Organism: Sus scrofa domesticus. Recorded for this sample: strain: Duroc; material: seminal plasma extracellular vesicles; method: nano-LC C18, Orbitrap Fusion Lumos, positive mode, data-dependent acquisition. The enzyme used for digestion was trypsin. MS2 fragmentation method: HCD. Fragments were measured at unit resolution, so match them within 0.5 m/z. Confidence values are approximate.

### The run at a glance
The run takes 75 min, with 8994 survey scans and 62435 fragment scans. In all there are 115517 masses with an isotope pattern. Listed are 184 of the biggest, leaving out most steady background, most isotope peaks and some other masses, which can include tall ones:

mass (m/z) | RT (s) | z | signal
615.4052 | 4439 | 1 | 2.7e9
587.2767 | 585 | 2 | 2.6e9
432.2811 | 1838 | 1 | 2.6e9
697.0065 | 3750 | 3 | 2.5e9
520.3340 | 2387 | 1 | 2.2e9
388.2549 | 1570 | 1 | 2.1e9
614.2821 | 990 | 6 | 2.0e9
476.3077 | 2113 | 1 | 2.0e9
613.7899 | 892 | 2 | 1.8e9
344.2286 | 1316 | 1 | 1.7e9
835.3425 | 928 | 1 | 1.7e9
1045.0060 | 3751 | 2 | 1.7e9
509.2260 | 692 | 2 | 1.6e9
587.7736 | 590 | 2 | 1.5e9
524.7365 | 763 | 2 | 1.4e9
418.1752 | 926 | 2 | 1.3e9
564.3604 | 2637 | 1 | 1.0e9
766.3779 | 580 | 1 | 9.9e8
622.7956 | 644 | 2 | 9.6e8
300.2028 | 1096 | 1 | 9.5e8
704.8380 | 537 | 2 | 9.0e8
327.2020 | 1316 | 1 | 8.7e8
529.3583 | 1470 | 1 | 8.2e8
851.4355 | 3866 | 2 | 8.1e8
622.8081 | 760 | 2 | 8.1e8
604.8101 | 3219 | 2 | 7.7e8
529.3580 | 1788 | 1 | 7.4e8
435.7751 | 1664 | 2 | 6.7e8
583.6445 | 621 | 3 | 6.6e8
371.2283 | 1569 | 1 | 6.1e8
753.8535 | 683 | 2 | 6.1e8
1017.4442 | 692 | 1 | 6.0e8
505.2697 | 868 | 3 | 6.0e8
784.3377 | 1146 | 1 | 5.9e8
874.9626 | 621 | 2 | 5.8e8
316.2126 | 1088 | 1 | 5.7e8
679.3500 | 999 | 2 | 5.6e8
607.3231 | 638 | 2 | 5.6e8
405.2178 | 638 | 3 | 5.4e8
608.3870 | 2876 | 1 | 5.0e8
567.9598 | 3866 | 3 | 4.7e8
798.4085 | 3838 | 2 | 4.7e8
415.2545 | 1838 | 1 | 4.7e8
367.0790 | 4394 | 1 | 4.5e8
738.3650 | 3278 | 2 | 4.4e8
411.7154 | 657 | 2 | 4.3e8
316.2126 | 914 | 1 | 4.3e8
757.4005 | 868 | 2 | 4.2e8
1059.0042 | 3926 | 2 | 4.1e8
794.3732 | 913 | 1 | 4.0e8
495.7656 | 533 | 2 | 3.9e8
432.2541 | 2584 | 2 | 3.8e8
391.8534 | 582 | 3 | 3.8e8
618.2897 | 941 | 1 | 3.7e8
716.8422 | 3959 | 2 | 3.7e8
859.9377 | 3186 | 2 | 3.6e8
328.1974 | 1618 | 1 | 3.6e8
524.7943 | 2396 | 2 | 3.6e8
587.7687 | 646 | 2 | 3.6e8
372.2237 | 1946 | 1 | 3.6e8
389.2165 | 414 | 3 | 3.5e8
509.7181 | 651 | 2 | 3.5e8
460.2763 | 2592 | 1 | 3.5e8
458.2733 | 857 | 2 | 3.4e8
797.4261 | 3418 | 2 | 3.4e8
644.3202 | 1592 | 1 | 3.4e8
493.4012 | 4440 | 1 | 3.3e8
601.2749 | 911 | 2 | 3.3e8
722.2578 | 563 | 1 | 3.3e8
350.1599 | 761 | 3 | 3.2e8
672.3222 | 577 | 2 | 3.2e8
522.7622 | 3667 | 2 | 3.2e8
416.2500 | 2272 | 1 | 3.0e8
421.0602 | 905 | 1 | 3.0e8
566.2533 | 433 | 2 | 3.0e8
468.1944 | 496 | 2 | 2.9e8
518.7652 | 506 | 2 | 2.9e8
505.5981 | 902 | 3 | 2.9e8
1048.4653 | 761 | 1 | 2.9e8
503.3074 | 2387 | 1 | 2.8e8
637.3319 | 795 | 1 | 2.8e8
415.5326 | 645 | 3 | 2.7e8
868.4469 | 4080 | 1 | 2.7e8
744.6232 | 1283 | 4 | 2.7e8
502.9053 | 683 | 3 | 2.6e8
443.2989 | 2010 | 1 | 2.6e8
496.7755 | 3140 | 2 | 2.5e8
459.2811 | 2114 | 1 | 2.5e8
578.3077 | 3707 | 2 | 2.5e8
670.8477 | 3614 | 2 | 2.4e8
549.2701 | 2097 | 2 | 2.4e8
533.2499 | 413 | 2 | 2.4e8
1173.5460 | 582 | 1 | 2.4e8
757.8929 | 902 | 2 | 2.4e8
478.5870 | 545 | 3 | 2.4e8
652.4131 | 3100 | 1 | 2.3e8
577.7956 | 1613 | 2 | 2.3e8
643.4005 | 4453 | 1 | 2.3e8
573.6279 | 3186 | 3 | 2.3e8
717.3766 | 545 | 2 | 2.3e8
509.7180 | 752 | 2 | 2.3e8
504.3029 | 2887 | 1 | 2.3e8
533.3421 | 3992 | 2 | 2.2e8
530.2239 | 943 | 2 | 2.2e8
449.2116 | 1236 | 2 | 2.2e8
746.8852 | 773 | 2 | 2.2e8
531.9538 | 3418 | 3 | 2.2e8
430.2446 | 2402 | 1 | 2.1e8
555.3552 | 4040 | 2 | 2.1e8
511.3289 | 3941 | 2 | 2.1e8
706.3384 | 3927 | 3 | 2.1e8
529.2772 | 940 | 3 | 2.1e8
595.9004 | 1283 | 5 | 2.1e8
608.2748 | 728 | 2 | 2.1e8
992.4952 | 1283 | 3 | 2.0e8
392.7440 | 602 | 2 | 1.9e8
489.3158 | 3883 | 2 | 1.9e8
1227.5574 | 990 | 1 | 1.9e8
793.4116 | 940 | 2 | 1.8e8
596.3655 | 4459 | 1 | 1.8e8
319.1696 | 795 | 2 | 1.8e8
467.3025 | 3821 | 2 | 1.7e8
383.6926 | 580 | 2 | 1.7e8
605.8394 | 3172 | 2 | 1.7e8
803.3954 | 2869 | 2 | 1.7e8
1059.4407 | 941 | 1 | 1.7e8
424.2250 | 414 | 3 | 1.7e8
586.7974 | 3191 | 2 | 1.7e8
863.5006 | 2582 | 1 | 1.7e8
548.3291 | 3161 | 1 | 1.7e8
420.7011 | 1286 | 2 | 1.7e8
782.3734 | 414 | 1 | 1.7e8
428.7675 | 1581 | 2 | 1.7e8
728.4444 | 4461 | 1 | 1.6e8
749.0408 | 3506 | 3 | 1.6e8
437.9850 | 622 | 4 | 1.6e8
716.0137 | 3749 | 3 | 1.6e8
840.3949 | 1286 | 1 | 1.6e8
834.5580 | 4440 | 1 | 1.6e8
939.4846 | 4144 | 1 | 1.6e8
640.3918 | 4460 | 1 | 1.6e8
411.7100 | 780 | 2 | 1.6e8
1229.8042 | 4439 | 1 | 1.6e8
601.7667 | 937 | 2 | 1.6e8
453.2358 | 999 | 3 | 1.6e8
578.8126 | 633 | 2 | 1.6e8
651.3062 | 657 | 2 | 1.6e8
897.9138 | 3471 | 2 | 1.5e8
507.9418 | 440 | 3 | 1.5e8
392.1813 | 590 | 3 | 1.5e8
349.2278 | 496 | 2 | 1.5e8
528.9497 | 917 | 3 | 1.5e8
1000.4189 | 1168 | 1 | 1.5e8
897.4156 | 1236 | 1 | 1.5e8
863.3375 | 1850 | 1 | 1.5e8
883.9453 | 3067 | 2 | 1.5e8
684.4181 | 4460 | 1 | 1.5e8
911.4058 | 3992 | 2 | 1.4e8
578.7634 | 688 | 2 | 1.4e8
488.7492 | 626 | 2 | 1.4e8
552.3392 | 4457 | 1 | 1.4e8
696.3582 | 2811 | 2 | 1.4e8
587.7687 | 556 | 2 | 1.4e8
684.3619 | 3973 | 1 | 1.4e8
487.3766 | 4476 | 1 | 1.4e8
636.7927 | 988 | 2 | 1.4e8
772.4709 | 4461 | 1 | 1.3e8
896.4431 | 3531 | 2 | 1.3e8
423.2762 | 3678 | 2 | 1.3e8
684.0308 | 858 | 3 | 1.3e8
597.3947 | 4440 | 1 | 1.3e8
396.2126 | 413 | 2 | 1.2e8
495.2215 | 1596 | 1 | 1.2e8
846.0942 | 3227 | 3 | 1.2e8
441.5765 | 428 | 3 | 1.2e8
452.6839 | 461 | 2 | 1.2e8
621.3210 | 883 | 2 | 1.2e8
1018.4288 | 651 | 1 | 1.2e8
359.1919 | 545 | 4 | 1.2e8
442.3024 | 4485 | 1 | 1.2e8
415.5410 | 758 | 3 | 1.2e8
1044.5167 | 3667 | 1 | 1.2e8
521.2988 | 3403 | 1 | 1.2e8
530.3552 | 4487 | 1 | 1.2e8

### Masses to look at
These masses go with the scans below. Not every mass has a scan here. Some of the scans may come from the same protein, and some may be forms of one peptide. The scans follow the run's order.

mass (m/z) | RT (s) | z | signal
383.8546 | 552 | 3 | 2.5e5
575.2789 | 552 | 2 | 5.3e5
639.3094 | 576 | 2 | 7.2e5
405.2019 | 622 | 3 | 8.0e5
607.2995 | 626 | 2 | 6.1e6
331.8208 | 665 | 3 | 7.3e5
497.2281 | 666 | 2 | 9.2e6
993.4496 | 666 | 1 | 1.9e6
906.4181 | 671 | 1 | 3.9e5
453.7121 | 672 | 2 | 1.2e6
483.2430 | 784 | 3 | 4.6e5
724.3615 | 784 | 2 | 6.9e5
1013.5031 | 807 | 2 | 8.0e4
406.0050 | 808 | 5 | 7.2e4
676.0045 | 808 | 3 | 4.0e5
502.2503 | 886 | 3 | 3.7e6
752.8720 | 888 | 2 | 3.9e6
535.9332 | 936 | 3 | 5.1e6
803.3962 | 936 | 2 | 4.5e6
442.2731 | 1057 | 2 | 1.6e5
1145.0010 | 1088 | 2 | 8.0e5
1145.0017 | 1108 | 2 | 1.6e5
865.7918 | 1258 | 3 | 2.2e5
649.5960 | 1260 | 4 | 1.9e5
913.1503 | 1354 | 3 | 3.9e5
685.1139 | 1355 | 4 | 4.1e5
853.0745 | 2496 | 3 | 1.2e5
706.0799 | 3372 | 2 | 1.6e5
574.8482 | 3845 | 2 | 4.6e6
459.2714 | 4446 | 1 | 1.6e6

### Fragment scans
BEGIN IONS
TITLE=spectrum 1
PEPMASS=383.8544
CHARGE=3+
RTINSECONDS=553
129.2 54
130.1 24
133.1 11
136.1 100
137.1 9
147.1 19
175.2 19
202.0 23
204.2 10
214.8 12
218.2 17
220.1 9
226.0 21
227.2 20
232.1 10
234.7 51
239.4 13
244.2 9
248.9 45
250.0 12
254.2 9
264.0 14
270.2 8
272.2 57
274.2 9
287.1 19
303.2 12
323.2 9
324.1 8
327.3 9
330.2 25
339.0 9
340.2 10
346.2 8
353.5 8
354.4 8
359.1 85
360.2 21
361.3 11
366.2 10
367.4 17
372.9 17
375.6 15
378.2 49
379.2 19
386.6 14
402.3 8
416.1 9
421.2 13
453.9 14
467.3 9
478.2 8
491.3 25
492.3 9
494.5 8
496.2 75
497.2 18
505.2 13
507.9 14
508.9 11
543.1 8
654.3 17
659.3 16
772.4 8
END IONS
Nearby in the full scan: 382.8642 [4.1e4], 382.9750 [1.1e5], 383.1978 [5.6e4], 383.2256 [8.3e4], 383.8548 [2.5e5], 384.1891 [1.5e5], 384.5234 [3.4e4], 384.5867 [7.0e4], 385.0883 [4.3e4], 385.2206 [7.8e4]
What each peak is:
  129.2 a1 or y1-H2O
  136.1 Imm-Y
  147.1 y1
  218.2 y2
  244.2 b2
  248.9 b4(2+)
  330.2 b5(2+)
  359.1 b3
  378.2 y3
  453.9 y7(2+)
  478.2 b4-H2O
  491.3 y4
  492.3 y4 M+1
  496.2 b4
  654.3 y5
  659.3 b5
  772.4 b6
Top hit: RSDHYIC(+57.02)AK, firm
Source protein: Beta-defensin 1 (DEFB1, Q6R953)

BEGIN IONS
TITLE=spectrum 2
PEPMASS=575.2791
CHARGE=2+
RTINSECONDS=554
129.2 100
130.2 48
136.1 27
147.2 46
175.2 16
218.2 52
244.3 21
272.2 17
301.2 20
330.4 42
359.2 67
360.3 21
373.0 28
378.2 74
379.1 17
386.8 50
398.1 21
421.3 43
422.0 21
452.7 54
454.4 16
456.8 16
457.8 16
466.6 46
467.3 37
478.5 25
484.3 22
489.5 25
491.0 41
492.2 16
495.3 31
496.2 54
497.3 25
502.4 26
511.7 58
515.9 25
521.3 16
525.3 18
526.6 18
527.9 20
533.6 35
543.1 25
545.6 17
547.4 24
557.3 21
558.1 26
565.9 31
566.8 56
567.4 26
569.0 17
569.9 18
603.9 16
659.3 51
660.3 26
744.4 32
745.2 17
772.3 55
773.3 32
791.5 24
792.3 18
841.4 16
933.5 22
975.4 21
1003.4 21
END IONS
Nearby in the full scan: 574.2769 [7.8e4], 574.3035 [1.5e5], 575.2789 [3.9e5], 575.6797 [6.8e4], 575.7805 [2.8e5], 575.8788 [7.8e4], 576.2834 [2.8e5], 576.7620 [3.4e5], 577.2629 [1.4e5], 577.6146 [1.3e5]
The same neutral mass as scan 1, in a different charge state and at about the same time. Shared peaks include that scan's b3, b4, b5, b5(2+), b6, y1, y2 and y3.
What each peak is:
  129.2 a1 or y1-H2O
  136.1 Imm-Y
  147.2 y1
  218.2 y2
  244.3 b2
  330.4 b5(2+)
  359.2 b3
  360.3 b3 M+1
  378.2 y3
  379.1 y3 M+1
  386.8 b6(2+)
  496.2 b4
  502.4 b8(2+)
  659.3 b5
  660.3 b5 M+1
  772.3 b6
  773.3 b6 M+1
  791.5 y6
  1003.4 b8
Top hit: RSDHYIC(+57.02)AK, firm
Source protein: Beta-defensin 1 (DEFB1, Q6R953)

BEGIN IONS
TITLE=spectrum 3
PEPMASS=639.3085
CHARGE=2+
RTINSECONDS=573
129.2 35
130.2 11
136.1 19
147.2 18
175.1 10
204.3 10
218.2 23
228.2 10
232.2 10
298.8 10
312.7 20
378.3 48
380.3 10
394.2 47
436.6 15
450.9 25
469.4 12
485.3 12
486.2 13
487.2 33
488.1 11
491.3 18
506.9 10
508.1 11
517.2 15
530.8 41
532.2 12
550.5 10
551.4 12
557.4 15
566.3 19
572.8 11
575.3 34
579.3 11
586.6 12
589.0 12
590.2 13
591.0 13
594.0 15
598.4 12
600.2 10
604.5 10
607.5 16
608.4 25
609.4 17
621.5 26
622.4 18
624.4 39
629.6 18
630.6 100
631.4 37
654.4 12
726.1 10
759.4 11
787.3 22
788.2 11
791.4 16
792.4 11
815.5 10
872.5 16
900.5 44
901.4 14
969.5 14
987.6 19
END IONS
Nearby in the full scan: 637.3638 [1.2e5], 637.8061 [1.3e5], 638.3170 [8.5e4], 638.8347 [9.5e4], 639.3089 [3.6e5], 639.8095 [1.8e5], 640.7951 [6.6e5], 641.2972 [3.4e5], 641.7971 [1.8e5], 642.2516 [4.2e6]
Relative to scan 2, this peptide measures about 128.06 Da heavier. Shared peaks include that scan's y1, y2, y3 and y6. Shifted by that mass, divided by the ion's charge: scan 2's b3 to 487.2 (b4 here), b4 to 624.4 (b5 here), b5 to 787.3 (b6 here), b5(2+) to 394.2 (b6(2+) here), b6 to 900.5 (b7 here).
What each peak is:
  129.2 y1-H2O
  136.1 Imm-Y
  147.2 y1
  218.2 y2
  378.3 y3
  394.2 b6(2+)
  487.2 b4
  488.1 b4 M+1
  491.3 y4
  530.8 b8(2+)
  575.3 y9(2+)
  624.4 b5
  630.6 parent-H2O(2+)
  654.4 y5
  759.4 a6
  787.3 b6
  788.2 b6 M+1
  791.4 y6
  872.5 a7
  900.5 b7
  901.4 b7 M+1
Top hit: QRSDHYIC(+57.02)AK, firm
Source protein: Beta-defensin 1 (DEFB1, Q6R953)

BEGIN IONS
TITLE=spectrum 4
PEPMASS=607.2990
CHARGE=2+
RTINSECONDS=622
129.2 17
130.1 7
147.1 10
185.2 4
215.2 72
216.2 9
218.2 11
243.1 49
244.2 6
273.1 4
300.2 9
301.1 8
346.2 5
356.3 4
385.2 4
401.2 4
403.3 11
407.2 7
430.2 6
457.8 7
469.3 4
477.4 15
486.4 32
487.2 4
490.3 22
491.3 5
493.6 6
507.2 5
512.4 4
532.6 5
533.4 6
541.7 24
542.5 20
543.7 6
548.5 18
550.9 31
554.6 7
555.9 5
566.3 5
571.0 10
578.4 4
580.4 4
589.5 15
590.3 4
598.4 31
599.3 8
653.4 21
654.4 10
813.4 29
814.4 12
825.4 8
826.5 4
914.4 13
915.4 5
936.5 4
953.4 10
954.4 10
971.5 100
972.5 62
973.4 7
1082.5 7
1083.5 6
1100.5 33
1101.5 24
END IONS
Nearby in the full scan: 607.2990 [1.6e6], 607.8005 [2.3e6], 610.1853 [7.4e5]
What each peak is:
  129.2 y1-H2O
  147.1 y1
  215.2 a2
  218.2 y2
  243.1 b2
  300.2 b3
  346.2 y3
  401.2 b4
  403.3 y4
  407.2 y7(2+)
  457.8 y8(2+)
  477.4 y9-H2O(2+)
  486.4 y9(2+)
  490.3 y5
  491.3 y5 M+1
  541.7 y10-H2O(2+)
  550.9 y10(2+)
  598.4 parent-H2O(2+)
  653.4 y6
  654.4 y6 M+1
  813.4 y7
  814.4 y7 M+1
  914.4 y8
  915.4 y8 M+1
  953.4 y9-H2O
  971.5 y9
  972.5 y9 M+1
  1082.5 y10-H2O
  1100.5 y10
  1101.5 y10 M+1
Top hit: IEGTC(+57.02)YSGKAK, firm
Source protein: Beta-defensin 1 (DEFB1, Q6R953)

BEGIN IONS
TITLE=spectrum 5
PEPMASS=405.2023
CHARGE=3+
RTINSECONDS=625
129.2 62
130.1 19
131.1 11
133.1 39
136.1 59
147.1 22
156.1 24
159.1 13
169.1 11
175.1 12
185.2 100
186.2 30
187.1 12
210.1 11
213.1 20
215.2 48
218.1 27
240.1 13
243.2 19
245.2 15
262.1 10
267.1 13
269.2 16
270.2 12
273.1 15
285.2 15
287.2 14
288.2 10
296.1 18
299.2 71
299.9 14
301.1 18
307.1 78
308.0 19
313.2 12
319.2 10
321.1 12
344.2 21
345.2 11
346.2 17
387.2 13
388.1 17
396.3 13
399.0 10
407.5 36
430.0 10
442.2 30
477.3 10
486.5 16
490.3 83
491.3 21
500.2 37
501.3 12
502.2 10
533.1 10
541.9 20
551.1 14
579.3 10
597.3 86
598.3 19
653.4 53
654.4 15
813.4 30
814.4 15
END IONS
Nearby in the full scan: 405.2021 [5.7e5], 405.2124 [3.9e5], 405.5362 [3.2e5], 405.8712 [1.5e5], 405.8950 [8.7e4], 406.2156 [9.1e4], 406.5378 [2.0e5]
Same neutral mass as scan 4, at another charge and at about the same time. The peaks in common include scan 4's b2, y1, y2, y3, y5, y6, y7 and y7(2+).
What each peak is:
  136.1 Imm-Y
  147.1 y1
  215.2 a2
  218.1 y2
  243.2 b2
  346.2 y3
  407.5 y7(2+)
  490.3 y5
  491.3 y5 M+1
  653.4 y6
  654.4 y6 M+1
  813.4 y7
  814.4 y7 M+1
Top hit: IEGTC(+57.02)YSGKAK, firm
Source protein: Beta-defensin 1 (DEFB1, Q6R953)

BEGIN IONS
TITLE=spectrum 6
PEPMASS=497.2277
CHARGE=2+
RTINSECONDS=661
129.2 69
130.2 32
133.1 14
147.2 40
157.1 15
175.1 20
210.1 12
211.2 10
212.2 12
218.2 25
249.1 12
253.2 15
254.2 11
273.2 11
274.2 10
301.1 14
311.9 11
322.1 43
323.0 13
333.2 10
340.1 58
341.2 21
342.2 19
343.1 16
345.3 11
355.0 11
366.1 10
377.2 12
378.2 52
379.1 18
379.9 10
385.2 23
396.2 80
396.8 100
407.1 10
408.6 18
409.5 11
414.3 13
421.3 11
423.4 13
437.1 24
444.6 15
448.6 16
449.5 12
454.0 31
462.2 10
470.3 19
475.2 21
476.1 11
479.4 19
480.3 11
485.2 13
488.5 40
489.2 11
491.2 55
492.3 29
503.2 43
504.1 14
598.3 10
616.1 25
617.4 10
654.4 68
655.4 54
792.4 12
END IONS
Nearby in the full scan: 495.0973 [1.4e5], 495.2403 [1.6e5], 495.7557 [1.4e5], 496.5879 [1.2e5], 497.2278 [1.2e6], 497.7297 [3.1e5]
Relative to scan 1, this peptide measures about 156.10 Da lighter. Shared peaks include that scan's y1, y2, y3, y4, y5 and y7(2+). Shifted by that mass: that scan's b4 to 340.1 (b3 here), b5 to 503.2 (b4 here).
What each peak is:
  129.2 y1-H2O
  147.2 y1
  175.1 a2
  218.2 y2
  322.1 b3-H2O
  340.1 b3
  378.2 y3
  379.1 y3 M+1
  396.2 y6(2+)
  454.0 y7(2+)
  485.2 b4-H2O
  488.5 parent-H2O(2+)
  491.2 y4
  503.2 b4
  504.1 b4 M+1
  598.3 b5-H2O
  654.4 y5
Top hit: SDHYIC(+57.02)AK, firm
Source protein: Beta-defensin 1 (DEFB1, Q6R953)

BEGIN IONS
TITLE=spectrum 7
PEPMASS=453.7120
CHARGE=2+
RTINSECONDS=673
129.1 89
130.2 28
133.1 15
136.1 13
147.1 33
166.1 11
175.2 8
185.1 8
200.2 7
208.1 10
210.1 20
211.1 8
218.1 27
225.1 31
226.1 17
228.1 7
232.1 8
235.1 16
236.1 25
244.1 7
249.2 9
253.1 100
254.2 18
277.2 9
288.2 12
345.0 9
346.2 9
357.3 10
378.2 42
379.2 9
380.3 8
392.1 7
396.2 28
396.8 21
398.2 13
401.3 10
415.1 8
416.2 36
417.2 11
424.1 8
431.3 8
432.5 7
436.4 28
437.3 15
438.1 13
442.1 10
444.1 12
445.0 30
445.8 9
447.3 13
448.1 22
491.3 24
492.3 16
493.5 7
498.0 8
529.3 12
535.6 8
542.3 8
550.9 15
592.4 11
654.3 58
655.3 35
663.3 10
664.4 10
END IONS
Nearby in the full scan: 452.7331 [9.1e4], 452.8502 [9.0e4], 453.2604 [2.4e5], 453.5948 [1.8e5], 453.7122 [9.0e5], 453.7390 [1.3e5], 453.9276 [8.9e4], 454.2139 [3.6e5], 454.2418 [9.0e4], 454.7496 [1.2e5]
Relative to scan 6, the neutral mass is about 87.03 Da lighter. The peaks in common include scan 6's y1, y2, y3, y4, y5 and y6(2+). Moved by the same mass: that scan's b3 to 253.1 (b2 here), b4 to 416.2 (b3 here).
What each peak is:
  129.1 y1-H2O
  136.1 Imm-Y
  147.1 y1
  200.2 y2-H2O
  218.1 y2
  225.1 a2
  235.1 b2-H2O
  253.1 b2
  378.2 y3
  379.2 y3 M+1
  396.2 y6(2+)
  416.2 b3
  417.2 b3 M+1
  445.0 parent-H2O(2+)
  491.3 y4
  529.3 b4
  654.3 y5
Top hit: DHYIC(+57.02)AK, firm
Source protein: Beta-defensin 1 (DEFB1, Q6R953)

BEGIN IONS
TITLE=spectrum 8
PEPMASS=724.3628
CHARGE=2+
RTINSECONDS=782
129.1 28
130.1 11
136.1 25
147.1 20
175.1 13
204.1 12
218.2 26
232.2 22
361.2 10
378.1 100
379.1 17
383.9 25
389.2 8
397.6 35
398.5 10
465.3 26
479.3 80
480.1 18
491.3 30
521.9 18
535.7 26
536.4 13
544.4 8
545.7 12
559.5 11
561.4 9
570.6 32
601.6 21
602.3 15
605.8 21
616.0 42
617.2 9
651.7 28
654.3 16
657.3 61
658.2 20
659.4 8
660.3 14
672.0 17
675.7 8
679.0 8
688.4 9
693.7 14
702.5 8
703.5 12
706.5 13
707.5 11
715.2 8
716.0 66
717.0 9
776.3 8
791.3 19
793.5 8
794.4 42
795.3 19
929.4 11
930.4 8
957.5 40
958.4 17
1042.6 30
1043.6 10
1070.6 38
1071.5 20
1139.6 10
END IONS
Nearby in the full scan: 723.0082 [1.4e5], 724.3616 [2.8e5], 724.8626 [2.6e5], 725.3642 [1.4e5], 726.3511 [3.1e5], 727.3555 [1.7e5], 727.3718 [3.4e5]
Against scan 3, this peptide measures about 170.11 Da heavier. The peaks in common include scan 3's y1, y2, y3, y4, y5 and y6. Shifted by that mass, divided by the ion's charge: scan 3's b4 to 657.3 (b6 here), b5 to 794.4 (b7 here), b6 to 957.5 (b8 here), b6(2+) to 479.3 (b8(2+) here), b7 to 1070.6 (b9 here).
What each peak is:
  129.1 y1-H2O
  136.1 Imm-Y
  147.1 y1
  218.2 y2
  361.2 y3-NH3
  378.1 y3
  379.1 y3 M+1
  397.6 b7(2+)
  479.3 b8(2+)
  491.3 y4
  616.0 b10(2+)
  654.3 y5
  657.3 b6
  658.2 b6 M+1
  776.3 b7-H2O
  791.3 y6
  794.4 b7
  795.3 b7 M+1
  929.4 a8
  957.5 b8
  958.4 b8 M+1
  1042.6 a9
  1070.6 b9
  1071.5 b9 M+1
Top hit: LGQRSDHYIC(+57.02)AK, firm
Source protein: Beta-defensin 1 (DEFB1, Q6R953)

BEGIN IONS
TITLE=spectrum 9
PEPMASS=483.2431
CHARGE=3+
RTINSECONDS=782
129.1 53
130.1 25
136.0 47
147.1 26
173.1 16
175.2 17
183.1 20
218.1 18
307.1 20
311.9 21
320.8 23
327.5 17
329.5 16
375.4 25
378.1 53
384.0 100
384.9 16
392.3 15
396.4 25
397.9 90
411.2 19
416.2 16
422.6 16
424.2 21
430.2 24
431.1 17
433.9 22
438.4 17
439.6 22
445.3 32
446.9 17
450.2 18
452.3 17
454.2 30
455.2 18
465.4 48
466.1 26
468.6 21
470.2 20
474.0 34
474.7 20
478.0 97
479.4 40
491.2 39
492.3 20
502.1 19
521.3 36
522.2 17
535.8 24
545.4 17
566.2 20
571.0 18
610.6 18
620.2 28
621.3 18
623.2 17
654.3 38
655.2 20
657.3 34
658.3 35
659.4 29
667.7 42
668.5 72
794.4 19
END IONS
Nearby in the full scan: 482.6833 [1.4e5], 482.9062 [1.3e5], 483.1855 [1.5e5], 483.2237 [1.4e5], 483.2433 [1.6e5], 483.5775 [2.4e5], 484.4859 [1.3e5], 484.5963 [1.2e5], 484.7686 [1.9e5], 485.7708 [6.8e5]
Same neutral mass as scan 8, in a different charge state and at about the same time. The peaks in common include scan 8's b7, b7(2+), b8(2+), y1, y2, y3, y4 and y5.
What each peak is:
  129.1 y1-H2O
  136.0 Imm-Y
  147.1 y1
  218.1 y2
  378.1 y3
  384.0 y9(3+)
  396.4 y6(2+)
  397.9 b7(2+)
  454.2 y7(2+)
  479.4 b8(2+)
  491.2 y4
  535.8 b9(2+)
  654.3 y5
  655.2 y5 M+1
  657.3 b6
  667.7 y11(2+)
  794.4 b7
Top hit: LGQRSDHYIC(+57.02)AK, firm
Source protein: Beta-defensin 1 (DEFB1, Q6R953)

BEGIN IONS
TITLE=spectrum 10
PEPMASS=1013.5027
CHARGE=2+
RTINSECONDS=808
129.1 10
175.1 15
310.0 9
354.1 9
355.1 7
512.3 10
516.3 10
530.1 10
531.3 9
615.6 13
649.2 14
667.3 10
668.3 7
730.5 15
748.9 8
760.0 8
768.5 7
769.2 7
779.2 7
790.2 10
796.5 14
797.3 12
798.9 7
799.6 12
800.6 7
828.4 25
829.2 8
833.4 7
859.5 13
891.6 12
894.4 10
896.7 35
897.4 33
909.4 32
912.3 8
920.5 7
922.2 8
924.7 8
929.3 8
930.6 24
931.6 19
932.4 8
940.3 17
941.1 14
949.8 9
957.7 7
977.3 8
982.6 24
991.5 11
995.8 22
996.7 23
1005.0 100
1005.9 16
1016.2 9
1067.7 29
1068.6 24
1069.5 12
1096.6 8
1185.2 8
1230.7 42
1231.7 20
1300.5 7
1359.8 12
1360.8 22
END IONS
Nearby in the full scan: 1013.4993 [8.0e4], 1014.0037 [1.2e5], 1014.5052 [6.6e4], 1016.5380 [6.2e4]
What each peak is:
  175.1 y1
  354.1 b3-H2O
  512.3 b5-H2O
  516.3 y4
  530.1 b5
  649.2 b6-H2O
  667.3 b6
  730.5 y6
  748.9 y12(2+)
  768.5 a7
  796.5 b7
  799.6 y13(2+)
  859.5 y7
  896.7 y15(2+)
  930.6 y8
  940.3 y16(2+)
  1067.7 y9
  1068.6 y9 M+1
  1096.6 b9
  1230.7 y10
  1231.7 y10 M+1
  1359.8 y11
Top hit: FSHGTHEYHAETIKNVR, firm
Source protein: Pyruvate kinase (PKM, A0A0B8S031)

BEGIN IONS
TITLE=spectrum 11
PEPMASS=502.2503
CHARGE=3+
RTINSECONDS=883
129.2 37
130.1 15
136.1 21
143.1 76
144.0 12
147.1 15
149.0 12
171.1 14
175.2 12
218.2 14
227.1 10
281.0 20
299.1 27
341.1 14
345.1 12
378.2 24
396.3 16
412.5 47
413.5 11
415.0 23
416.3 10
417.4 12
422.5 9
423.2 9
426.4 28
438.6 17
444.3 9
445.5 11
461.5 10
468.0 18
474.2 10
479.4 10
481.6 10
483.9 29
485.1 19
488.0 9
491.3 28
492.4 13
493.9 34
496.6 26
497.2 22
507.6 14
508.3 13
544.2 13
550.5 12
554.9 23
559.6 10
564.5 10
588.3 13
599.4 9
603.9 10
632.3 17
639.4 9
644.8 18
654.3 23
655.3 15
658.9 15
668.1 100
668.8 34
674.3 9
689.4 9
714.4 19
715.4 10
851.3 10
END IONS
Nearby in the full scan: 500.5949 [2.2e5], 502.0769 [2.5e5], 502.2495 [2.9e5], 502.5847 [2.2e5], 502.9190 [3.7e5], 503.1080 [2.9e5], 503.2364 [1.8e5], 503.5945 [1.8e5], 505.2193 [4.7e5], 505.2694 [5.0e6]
Relative to scan 8, this peptide measures about 57.02 Da heavier. Shared peaks include scan 8's y1, y2, y3, y4 and y5. Shifted by that mass, divided by the ion's charge: that scan's b6 to 714.4 (b7 here), b7 to 851.3 (b8 here), b7(2+) to 426.4 (b8(2+) here).
What each peak is:
  129.2 y1-H2O
  136.1 Imm-Y
  143.1 a2
  147.1 y1
  171.1 b2
  218.2 y2
  378.2 y3
  396.3 y6(2+)
  426.4 b8(2+)
  491.3 y4
  497.2 y8(2+)
  564.5 b10(2+)
  599.4 b6
  639.4 y10(2+)
  654.3 y5
  668.1 y11(2+)
  714.4 b7
  715.4 b7 M+1
  851.3 b8
Top hit: GLGQRSDHYIC(+57.02)AK, firm
Source protein: Beta-defensin 1 (DEFB1, Q6R953)

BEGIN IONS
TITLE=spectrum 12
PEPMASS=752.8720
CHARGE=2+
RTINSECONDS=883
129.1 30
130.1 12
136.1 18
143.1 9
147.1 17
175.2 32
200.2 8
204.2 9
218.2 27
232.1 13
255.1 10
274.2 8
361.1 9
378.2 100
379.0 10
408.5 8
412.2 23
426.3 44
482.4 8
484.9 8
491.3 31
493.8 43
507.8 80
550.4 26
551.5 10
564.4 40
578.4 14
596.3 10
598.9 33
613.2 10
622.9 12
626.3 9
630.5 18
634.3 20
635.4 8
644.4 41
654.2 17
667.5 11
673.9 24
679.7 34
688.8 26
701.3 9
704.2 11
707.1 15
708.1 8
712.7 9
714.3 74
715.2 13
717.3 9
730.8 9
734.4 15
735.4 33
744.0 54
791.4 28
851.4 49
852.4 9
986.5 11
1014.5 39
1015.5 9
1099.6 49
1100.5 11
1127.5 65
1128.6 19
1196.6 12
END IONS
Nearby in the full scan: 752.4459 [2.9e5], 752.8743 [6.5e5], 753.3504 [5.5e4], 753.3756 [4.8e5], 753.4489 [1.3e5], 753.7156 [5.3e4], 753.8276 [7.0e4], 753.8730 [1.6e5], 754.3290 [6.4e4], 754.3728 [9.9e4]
Same neutral mass as scan 11, at another charge and at about the same time. Recurring here: that scan's b8, b8(2+), b10(2+), y1, y2, y3, y4 and y5.
What each peak is:
  129.1 y1-H2O
  136.1 Imm-Y
  143.1 a2
  147.1 y1
  200.2 a3 or y2-H2O
  218.2 y2
  361.1 y3-NH3
  378.2 y3
  379.0 y3 M+1
  426.3 b8(2+)
  491.3 y4
  507.8 b9(2+)
  564.4 b10(2+)
  644.4 b11(2+)
  654.2 y5
  679.7 b12(2+)
  714.3 b7
  715.2 b7 M+1
  744.0 parent-H2O(2+)
  791.4 y6
  851.4 b8
  852.4 b8 M+1
  986.5 a9
  1014.5 b9
  1015.5 b9 M+1
  1127.5 b10
  1128.6 b10 M+1
Top hit: GLGQRSDHYIC(+57.02)AK, firm
Source protein: Beta-defensin 1 (DEFB1, Q6R953)

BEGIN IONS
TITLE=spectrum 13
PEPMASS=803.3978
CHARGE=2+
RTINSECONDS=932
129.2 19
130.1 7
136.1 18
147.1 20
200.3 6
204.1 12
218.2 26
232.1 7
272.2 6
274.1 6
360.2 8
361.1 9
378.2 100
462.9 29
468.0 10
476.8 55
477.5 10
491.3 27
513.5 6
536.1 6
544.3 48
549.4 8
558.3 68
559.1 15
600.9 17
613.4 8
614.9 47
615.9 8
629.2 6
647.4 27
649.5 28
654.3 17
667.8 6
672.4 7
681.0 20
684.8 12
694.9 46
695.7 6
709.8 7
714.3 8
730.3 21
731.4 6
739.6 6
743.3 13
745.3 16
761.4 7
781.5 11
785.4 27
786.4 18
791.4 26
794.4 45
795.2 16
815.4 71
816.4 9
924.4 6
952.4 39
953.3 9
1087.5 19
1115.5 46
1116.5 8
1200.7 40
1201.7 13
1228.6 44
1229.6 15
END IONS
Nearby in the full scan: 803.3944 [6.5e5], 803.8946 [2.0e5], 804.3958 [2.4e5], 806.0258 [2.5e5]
Relative to scan 12, this peptide measures about 101.05 Da heavier. Recurring here: that scan's y1, y2, y3, y4, y5 and y6. Shifted by that mass, divided by the ion's charge: that scan's b7 to 815.4 (b8 here), b8 to 952.4 (b9 here), b8(2+) to 476.8 (b9(2+) here), b9 to 1115.5 (b10 here), b9(2+) to 558.3 (b10(2+) here).
What each peak is:
  129.2 y1-H2O
  136.1 Imm-Y
  147.1 y1
  200.3 y2-H2O
  218.2 y2
  272.2 b3
  360.2 y3-H2O
  361.1 y3-NH3
  378.2 y3
  476.8 b9(2+)
  491.3 y4
  558.3 b10(2+)
  613.4 b6
  614.9 b11(2+)
  654.3 y5
  667.8 y11(2+)
  672.4 a7
  694.9 b12(2+)
  730.3 b13(2+)
  791.4 y6
  794.4 parent-H2O(2+)
  815.4 b8
  816.4 b8 M+1
  924.4 a9
  952.4 b9
  953.3 b9 M+1
  1087.5 a10
  1115.5 b10
  1116.5 b10 M+1
  1228.6 b11
  1229.6 b11 M+1
Top hit: TGLGQRSDHYIC(+57.02)AK, firm
Source protein: Beta-defensin 1 (DEFB1, Q6R953)

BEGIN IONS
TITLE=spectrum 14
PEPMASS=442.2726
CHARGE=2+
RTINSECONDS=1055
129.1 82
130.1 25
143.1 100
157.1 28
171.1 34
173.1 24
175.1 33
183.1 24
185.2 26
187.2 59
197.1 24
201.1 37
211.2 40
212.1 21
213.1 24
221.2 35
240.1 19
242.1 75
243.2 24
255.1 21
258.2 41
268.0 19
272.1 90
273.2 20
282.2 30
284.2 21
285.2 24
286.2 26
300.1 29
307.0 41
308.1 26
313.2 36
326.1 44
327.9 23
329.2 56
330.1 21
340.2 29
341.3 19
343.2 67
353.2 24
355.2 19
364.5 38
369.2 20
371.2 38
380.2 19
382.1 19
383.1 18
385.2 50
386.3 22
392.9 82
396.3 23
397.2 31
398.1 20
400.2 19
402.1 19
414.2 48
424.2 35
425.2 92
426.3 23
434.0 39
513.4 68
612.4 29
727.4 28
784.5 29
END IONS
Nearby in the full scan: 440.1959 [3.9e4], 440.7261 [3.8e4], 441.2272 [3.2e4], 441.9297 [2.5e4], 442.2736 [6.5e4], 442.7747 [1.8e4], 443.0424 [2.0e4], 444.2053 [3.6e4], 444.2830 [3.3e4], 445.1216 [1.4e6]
What each peak is:
  129.1 a2
  157.1 b2
  175.1 y1
  255.1 y2-NH3 or b3-NH3
  272.1 y2 or b3
  307.0 y5(2+) or b6(2+)
  353.2 b4-H2O
  364.5 y6(2+)
  371.2 b4
  385.2 y3
  392.9 y7(2+)
  513.4 y4
  612.4 b6 or y5
  727.4 y6
  784.5 y7
Top hit: VGDVKLPR, good
Source protein: Testin (TES, Q2QLE3)

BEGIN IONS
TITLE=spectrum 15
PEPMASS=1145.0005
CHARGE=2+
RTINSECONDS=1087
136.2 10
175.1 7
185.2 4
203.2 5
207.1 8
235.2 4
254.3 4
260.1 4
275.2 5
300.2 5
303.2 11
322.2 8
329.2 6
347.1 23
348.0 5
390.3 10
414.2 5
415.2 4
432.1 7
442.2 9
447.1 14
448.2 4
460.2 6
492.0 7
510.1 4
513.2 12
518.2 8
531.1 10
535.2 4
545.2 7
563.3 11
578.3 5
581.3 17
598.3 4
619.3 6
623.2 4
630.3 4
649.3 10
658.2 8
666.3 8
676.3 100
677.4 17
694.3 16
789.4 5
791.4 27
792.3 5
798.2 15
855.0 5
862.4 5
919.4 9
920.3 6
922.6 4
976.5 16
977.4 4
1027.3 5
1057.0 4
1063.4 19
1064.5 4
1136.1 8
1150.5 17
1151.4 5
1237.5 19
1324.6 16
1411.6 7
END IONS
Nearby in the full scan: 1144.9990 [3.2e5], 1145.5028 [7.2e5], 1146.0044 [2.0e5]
What each peak is:
  136.2 Imm-Y
  175.1 y1
  207.1 a2
  235.2 b2
  303.2 y3
  322.2 b3
  390.3 y4
  447.1 y5
  518.2 y6
  563.3 b6-H2O
  581.3 b6
  619.3 y7
  658.2 y8-H2O
  666.3 a7
  676.3 y8 or b7-H2O
  694.3 b7
  791.4 y9 or b8
  855.0 y20(2+)
  862.4 y10
  919.4 y11
  920.3 y11 M+1
  976.5 y12
  977.4 y12 M+1
  1063.4 y13
  1064.5 y13 M+1
  1136.1 parent-H2O(2+)
  1150.5 y14
  1151.4 y14 M+1
  1237.5 y15
  1324.6 y16
  1411.6 y17
Top hit: AYSGSDLPSSSSSSGGAN(+0.98)GTAGSGAR, firm
Source protein: E3 ubiquitin-protein ligase ZNRF2 (A0A8D1K5J7)

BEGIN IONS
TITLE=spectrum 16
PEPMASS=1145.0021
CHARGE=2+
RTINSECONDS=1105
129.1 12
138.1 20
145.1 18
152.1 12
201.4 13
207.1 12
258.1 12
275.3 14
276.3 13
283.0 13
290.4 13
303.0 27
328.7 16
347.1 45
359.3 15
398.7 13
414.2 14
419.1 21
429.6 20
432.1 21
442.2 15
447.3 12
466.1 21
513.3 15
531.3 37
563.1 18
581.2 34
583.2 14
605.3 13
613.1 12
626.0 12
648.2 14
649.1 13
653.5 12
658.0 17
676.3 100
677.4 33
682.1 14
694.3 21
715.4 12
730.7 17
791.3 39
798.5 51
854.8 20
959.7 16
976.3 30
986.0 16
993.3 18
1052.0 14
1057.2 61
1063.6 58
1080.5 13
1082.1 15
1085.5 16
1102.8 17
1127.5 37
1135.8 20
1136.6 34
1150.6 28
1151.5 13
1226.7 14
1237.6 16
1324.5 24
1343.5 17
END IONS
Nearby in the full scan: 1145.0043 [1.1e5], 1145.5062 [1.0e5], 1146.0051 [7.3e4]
Same precursor as scan 15 and at about the same time. The peaks in common include scan 15's b7, y3, y5, y12, y13, y14, y15 and y16.
What each peak is:
  207.1 a2
  303.0 y3
  447.3 y5
  466.1 b5
  563.1 b6-H2O
  581.2 b6
  676.3 y8
  677.4 y8 M+1
  694.3 b7
  791.3 y9 or b8
  798.5 y19(2+)
  976.3 y12
  1063.6 y13
  1135.8 parent-H2O(2+)
  1150.6 y14
  1151.5 y14 M+1
  1237.6 y15
  1324.5 y16
Top hit: AYSGSDLPSSSSSSGGAN(+0.98)GTAGSGAR, good
Source protein: E3 ubiquitin-protein ligase ZNRF2 (A0A8D1K5J7)

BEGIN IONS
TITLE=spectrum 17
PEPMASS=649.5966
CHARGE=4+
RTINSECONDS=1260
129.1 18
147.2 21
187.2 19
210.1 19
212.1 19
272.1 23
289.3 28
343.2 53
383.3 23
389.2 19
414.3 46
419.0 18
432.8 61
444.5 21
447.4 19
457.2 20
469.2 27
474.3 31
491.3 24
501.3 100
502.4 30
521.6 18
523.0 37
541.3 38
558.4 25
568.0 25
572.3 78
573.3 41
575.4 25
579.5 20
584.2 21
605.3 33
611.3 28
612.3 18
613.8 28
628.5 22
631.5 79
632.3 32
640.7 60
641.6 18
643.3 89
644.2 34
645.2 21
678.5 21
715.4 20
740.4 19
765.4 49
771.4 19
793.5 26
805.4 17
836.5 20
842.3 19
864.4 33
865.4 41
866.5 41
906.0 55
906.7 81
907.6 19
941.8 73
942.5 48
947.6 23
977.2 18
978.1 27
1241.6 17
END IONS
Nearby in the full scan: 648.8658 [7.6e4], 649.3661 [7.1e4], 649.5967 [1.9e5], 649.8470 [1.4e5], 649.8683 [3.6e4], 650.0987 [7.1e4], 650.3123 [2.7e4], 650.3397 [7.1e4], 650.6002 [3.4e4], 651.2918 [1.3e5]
What each peak is:
  272.1 y2
  343.2 y3
  383.3 b8(2+)
  414.3 y4
  432.8 b9(2+)
  469.2 b5
  501.3 y5
  502.4 y5 M+1
  572.3 y6
  613.8 b13(2+)
  643.3 y7
  644.2 y7 M+1
  765.4 b8
  805.4 b17(2+)
  842.3 y10
  864.4 b9
  906.0 b20(2+)
  941.8 b21(2+)
  977.2 b22(2+)
  1241.6 y15
Top hit: AAGRLPAQVPGAHQPSASGGAAAASAAPR, firm
Source protein: E3 ubiquitin-protein ligase ZNRF2 (A0A8D1K5J7)

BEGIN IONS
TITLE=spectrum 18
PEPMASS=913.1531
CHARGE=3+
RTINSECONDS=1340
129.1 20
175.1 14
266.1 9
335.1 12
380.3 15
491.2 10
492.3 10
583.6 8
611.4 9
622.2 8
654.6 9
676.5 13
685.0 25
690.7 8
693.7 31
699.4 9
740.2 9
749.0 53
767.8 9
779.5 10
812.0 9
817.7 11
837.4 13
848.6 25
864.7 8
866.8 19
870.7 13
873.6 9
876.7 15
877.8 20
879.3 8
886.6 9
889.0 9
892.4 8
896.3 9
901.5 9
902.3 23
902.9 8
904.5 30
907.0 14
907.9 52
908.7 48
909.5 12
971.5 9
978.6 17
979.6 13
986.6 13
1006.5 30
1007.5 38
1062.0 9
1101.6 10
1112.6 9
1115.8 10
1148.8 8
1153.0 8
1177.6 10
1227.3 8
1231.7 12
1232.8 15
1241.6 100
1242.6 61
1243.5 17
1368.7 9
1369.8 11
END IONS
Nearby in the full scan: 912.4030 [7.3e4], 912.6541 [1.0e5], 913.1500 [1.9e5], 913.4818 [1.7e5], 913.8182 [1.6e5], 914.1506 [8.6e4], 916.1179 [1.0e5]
Against scan 17, this peptide measures about 142.08 Da heavier. The peaks in common include that scan's y15. Moved by the same mass, divided by the ion's charge: scan 17's b5 to 611.4 (b7 here), b9 to 1006.5 (b11 here), b13(2+) to 685.0 (b15(2+) here), b17(2+) to 876.7 (b19(2+) here).
What each peak is:
  175.1 y1
  611.4 b7
  685.0 b15(2+)
  749.0 b16(2+)
  779.5 b9
  876.7 b19(2+)
  986.6 y12
  1006.5 b11
  1227.3 y27(2+)
  1231.7 b14
  1241.6 y15
  1242.6 y15 M+1
  1368.7 b15
  1369.8 y16
Top hit: AAAAGRLPAQVPGAHQPSASGGAAAASAAPR, good
Source protein: E3 ubiquitin-protein ligase ZNRF2 (A0A8D1K5J7)

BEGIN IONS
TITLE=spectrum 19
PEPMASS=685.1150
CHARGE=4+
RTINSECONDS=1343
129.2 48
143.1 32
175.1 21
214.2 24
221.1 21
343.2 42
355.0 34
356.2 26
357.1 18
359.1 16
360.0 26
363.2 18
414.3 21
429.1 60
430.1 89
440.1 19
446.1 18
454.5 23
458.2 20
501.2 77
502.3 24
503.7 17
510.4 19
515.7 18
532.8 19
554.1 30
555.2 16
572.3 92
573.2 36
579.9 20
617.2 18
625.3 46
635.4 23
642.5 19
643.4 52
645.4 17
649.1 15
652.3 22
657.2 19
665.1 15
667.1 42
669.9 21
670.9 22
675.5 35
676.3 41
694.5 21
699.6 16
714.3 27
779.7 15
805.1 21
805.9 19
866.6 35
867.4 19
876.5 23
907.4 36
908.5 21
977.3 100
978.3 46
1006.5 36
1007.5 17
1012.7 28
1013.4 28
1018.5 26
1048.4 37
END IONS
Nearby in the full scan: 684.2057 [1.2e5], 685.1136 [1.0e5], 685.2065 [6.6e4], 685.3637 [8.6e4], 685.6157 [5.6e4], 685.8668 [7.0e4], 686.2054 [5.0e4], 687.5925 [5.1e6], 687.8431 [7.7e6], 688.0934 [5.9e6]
Same neutral mass as scan 18, in a different charge state and at about the same time. The peaks in common include that scan's b11, b19(2+) and y1.
What each peak is:
  143.1 b2
  175.1 y1
  214.2 b3
  343.2 y3
  355.0 b8(2+)
  414.3 y4
  454.5 b10(2+)
  501.2 y5
  502.3 y5 M+1
  572.3 y6
  573.2 y6 M+1
  643.4 y7
  675.5 b23(3+)
  714.3 y8
  866.6 y20(2+)
  867.4 b19-H2O(2+)
  876.5 b19(2+)
  907.4 b10
  908.5 b10 M+1
  977.3 b22(2+)
  1006.5 b11
  1007.5 b11 M+1
  1012.7 b23(2+)
  1048.4 b24(2+)
Top hit: AAAAGRLPAQVPGAHQPSASGGAAAASAAPR, firm
Source protein: E3 ubiquitin-protein ligase ZNRF2 (A0A8D1K5J7)

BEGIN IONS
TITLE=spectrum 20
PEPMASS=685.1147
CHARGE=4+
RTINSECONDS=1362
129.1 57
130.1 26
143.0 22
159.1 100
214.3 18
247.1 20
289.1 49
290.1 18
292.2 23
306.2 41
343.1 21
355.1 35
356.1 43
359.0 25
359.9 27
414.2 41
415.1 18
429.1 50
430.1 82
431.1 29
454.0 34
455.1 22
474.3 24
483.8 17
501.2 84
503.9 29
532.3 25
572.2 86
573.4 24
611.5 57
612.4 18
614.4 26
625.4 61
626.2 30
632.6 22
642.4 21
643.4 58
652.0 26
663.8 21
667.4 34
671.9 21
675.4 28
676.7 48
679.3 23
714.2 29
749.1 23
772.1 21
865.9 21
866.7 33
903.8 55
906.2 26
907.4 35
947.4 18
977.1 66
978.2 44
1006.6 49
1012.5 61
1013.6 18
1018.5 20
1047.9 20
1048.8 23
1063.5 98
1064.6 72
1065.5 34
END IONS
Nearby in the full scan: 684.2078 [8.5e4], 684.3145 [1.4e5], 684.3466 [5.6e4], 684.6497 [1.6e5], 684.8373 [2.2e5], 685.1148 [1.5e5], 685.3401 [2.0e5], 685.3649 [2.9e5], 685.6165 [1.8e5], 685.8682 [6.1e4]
Same precursor as scan 19 and at about the same time. The peaks in common include scan 19's b23(2+), y3, y4, y5, y6, y7, y8 and y20(2+).
What each peak is:
  143.0 b2
  306.2 b7(2+)
  343.1 y3
  414.2 y4
  501.2 y5
  503.9 b11(2+)
  572.2 y6
  573.4 y6 M+1
  643.4 y7
  714.2 y8
  749.1 b16(2+)
  866.7 y20(2+)
  907.4 b10
  977.1 b22(2+)
  1006.6 b11
  1012.5 b23(2+)
  1047.9 b24(2+)
Top hit: AAAAGRLPAQVPGAHQPSASGGAAAASAAPR, firm
Source protein: E3 ubiquitin-protein ligase ZNRF2 (A0A8D1K5J7)

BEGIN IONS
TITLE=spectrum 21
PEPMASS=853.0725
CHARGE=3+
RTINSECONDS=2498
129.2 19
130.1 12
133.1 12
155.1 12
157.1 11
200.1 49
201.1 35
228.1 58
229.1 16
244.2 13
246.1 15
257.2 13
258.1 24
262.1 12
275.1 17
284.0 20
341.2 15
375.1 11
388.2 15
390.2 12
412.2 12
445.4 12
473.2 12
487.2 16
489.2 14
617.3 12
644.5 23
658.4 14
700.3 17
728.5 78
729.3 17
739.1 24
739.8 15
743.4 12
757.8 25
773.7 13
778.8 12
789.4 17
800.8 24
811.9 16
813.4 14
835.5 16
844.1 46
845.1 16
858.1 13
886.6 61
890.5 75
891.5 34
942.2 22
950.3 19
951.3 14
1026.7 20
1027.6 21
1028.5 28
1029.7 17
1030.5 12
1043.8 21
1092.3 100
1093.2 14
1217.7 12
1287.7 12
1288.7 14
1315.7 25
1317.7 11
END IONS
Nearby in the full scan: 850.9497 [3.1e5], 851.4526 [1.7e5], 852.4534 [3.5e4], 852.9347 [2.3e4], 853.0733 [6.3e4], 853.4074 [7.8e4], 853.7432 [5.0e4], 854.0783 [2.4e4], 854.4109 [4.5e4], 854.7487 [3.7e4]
What each peak is:
  157.1 b2-H2O or y1-H2O
  228.1 y2-H2O or b3-H2O
  246.1 y2 or b3
  375.1 b4
  473.2 y12(3+)
  644.5 y11(2+)
  658.4 b7
  728.5 y21(3+)
  800.8 y14(2+)
  858.1 y16(2+)
  886.6 y17(2+)
  890.5 y8
  891.5 y8 M+1
  1027.6 y9
  1043.8 y20(2+)
  1092.3 y21(2+)
  1287.7 y11
Top hit: SSAEPGEQGGGSPEPYHPTLGIYAR, firm
Source protein: LHFPL tetraspan subfamily member 2 protein (LHFPL2, A0A8D1BUJ0)

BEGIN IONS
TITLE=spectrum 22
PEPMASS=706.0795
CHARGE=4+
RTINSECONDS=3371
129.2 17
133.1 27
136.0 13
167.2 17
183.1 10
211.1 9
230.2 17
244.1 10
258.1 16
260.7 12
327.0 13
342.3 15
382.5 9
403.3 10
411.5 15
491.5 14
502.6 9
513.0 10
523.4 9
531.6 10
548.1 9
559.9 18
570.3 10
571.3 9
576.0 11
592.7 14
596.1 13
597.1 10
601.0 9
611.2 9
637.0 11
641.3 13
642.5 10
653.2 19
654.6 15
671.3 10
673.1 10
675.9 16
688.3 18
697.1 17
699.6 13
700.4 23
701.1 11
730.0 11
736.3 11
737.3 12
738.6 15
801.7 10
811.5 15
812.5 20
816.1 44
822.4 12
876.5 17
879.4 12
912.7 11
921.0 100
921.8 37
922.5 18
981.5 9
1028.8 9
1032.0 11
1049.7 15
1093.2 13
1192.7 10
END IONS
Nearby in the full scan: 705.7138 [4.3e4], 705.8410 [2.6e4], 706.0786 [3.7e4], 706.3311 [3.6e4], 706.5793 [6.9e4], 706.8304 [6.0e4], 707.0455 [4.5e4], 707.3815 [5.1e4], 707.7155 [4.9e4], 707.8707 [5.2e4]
What each peak is:
  129.2 y1-H2O
  136.0 Imm-Y
  403.3 y4
  653.2 y6
  816.1 y14(2+)
  921.0 y16(2+)
  981.5 b9
  1049.7 y18(2+)
  1093.2 y19(2+)
Top hit: GGTC(+57.02)NFSPC(+57.02)PLFNRIEGTC(+57.02)YSGKAK, good
Source protein: Beta-defensin 1 (DEFB1, Q6R953)

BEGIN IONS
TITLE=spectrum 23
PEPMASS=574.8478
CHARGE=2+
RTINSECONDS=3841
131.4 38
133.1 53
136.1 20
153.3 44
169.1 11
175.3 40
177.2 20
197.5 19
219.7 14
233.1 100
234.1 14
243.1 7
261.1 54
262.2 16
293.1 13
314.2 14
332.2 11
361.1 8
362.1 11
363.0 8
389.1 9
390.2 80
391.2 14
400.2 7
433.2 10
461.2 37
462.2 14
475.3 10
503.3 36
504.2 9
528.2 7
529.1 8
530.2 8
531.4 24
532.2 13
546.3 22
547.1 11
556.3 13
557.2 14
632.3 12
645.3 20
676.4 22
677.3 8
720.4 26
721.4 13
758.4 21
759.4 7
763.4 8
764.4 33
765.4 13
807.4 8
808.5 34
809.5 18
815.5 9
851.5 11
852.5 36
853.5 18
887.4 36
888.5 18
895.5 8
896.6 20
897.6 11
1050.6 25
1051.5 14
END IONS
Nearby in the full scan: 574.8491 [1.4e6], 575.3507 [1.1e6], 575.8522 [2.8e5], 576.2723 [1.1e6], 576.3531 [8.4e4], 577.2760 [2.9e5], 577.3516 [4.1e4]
What each peak is:
  233.1 a2
  243.1 b2-H2O
  261.1 b2
  262.2 y2
  314.2 b3-H2O
  332.2 b3
  390.2 y3
  391.2 y3 M+1
  400.2 y7-H2O(2+)
  433.2 a4
  461.2 b4
  462.2 b4 M+1
  759.4 b7
  887.4 b8
Top hit: LFAEAVKKSR, fair
Source protein: carbamoyl-phosphate synthase (ammonia) (CPS1, A0A8D0QDW2), if the peptide is right

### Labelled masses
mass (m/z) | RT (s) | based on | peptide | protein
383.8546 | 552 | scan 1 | RSDHYIC(+57.02)AK | DEFB1
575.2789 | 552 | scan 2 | RSDHYIC(+57.02)AK | DEFB1
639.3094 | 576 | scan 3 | QRSDHYIC(+57.02)AK | DEFB1
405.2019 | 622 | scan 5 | IEGTC(+57.02)YSGKAK | DEFB1
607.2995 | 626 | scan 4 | IEGTC(+57.02)YSGKAK | DEFB1
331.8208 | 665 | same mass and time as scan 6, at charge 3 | SDHYIC(+57.02)AK | DEFB1
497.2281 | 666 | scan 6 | SDHYIC(+57.02)AK | DEFB1
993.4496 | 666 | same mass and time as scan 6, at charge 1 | SDHYIC(+57.02)AK | DEFB1
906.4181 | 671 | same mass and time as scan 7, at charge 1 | DHYIC(+57.02)AK | DEFB1
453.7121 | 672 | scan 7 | DHYIC(+57.02)AK | DEFB1
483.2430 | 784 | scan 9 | LGQRSDHYIC(+57.02)AK | DEFB1
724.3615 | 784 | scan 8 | LGQRSDHYIC(+57.02)AK | DEFB1
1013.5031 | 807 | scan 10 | FSHGTHEYHAETIKNVR | PKM
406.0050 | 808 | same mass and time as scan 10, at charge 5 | FSHGTHEYHAETIKNVR | PKM
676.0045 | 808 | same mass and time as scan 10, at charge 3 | FSHGTHEYHAETIKNVR | PKM
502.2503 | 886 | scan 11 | GLGQRSDHYIC(+57.02)AK | DEFB1
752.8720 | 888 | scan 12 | GLGQRSDHYIC(+57.02)AK | DEFB1
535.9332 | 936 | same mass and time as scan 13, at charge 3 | TGLGQRSDHYIC(+57.02)AK | DEFB1
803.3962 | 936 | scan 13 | TGLGQRSDHYIC(+57.02)AK | DEFB1
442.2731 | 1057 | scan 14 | VGDVKLPR | TES
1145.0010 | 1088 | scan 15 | AYSGSDLPSSSSSSGGAN(+0.98)GTAGSGAR | E3 ubiquitin-protein ligase ZNRF2 (A0A8D1K5J7)
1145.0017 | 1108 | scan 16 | AYSGSDLPSSSSSSGGAN(+0.98)GTAGSGAR | E3 ubiquitin-protein ligase ZNRF2 (A0A8D1K5J7)
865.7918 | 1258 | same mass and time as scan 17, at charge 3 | AAGRLPAQVPGAHQPSASGGAAAASAAPR | E3 ubiquitin-protein ligase ZNRF2 (A0A8D1K5J7)
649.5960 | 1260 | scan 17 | AAGRLPAQVPGAHQPSASGGAAAASAAPR | E3 ubiquitin-protein ligase ZNRF2 (A0A8D1K5J7)
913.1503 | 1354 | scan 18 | AAAAGRLPAQVPGAHQPSASGGAAAASAAPR | E3 ubiquitin-protein ligase ZNRF2 (A0A8D1K5J7)
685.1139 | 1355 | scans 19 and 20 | AAAAGRLPAQVPGAHQPSASGGAAAASAAPR | E3 ubiquitin-protein ligase ZNRF2 (A0A8D1K5J7)
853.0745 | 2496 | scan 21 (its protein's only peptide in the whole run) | SSAEPGEQGGGSPEPYHPTLGIYAR | LHFPL2 (rests on one peptide)
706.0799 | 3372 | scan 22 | GGTC(+57.02)NFSPC(+57.02)PLFNRIEGTC(+57.02)YSGKAK | DEFB1
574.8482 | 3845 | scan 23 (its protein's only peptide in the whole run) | LFAEAVKKSR (uncertain) | CPS1, if the peptide is right (rests on one peptide)
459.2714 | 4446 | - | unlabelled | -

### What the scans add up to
- Scans 1, 2, 3, 4, 5, 6, 7, 8, 9, 11, 12, 13 and 22: 9 peptides of Beta-defensin 1 (DEFB1, Q6R953). These scans cover residues 26-39 and 41-65 of its 69 residues.
- Scans 15, 16, 17, 18, 19 and 20: 3 peptides of E3 ubiquitin-protein ligase ZNRF2 (A0A8D1K5J7). These scans cover residues 311-367 of its 536 residues.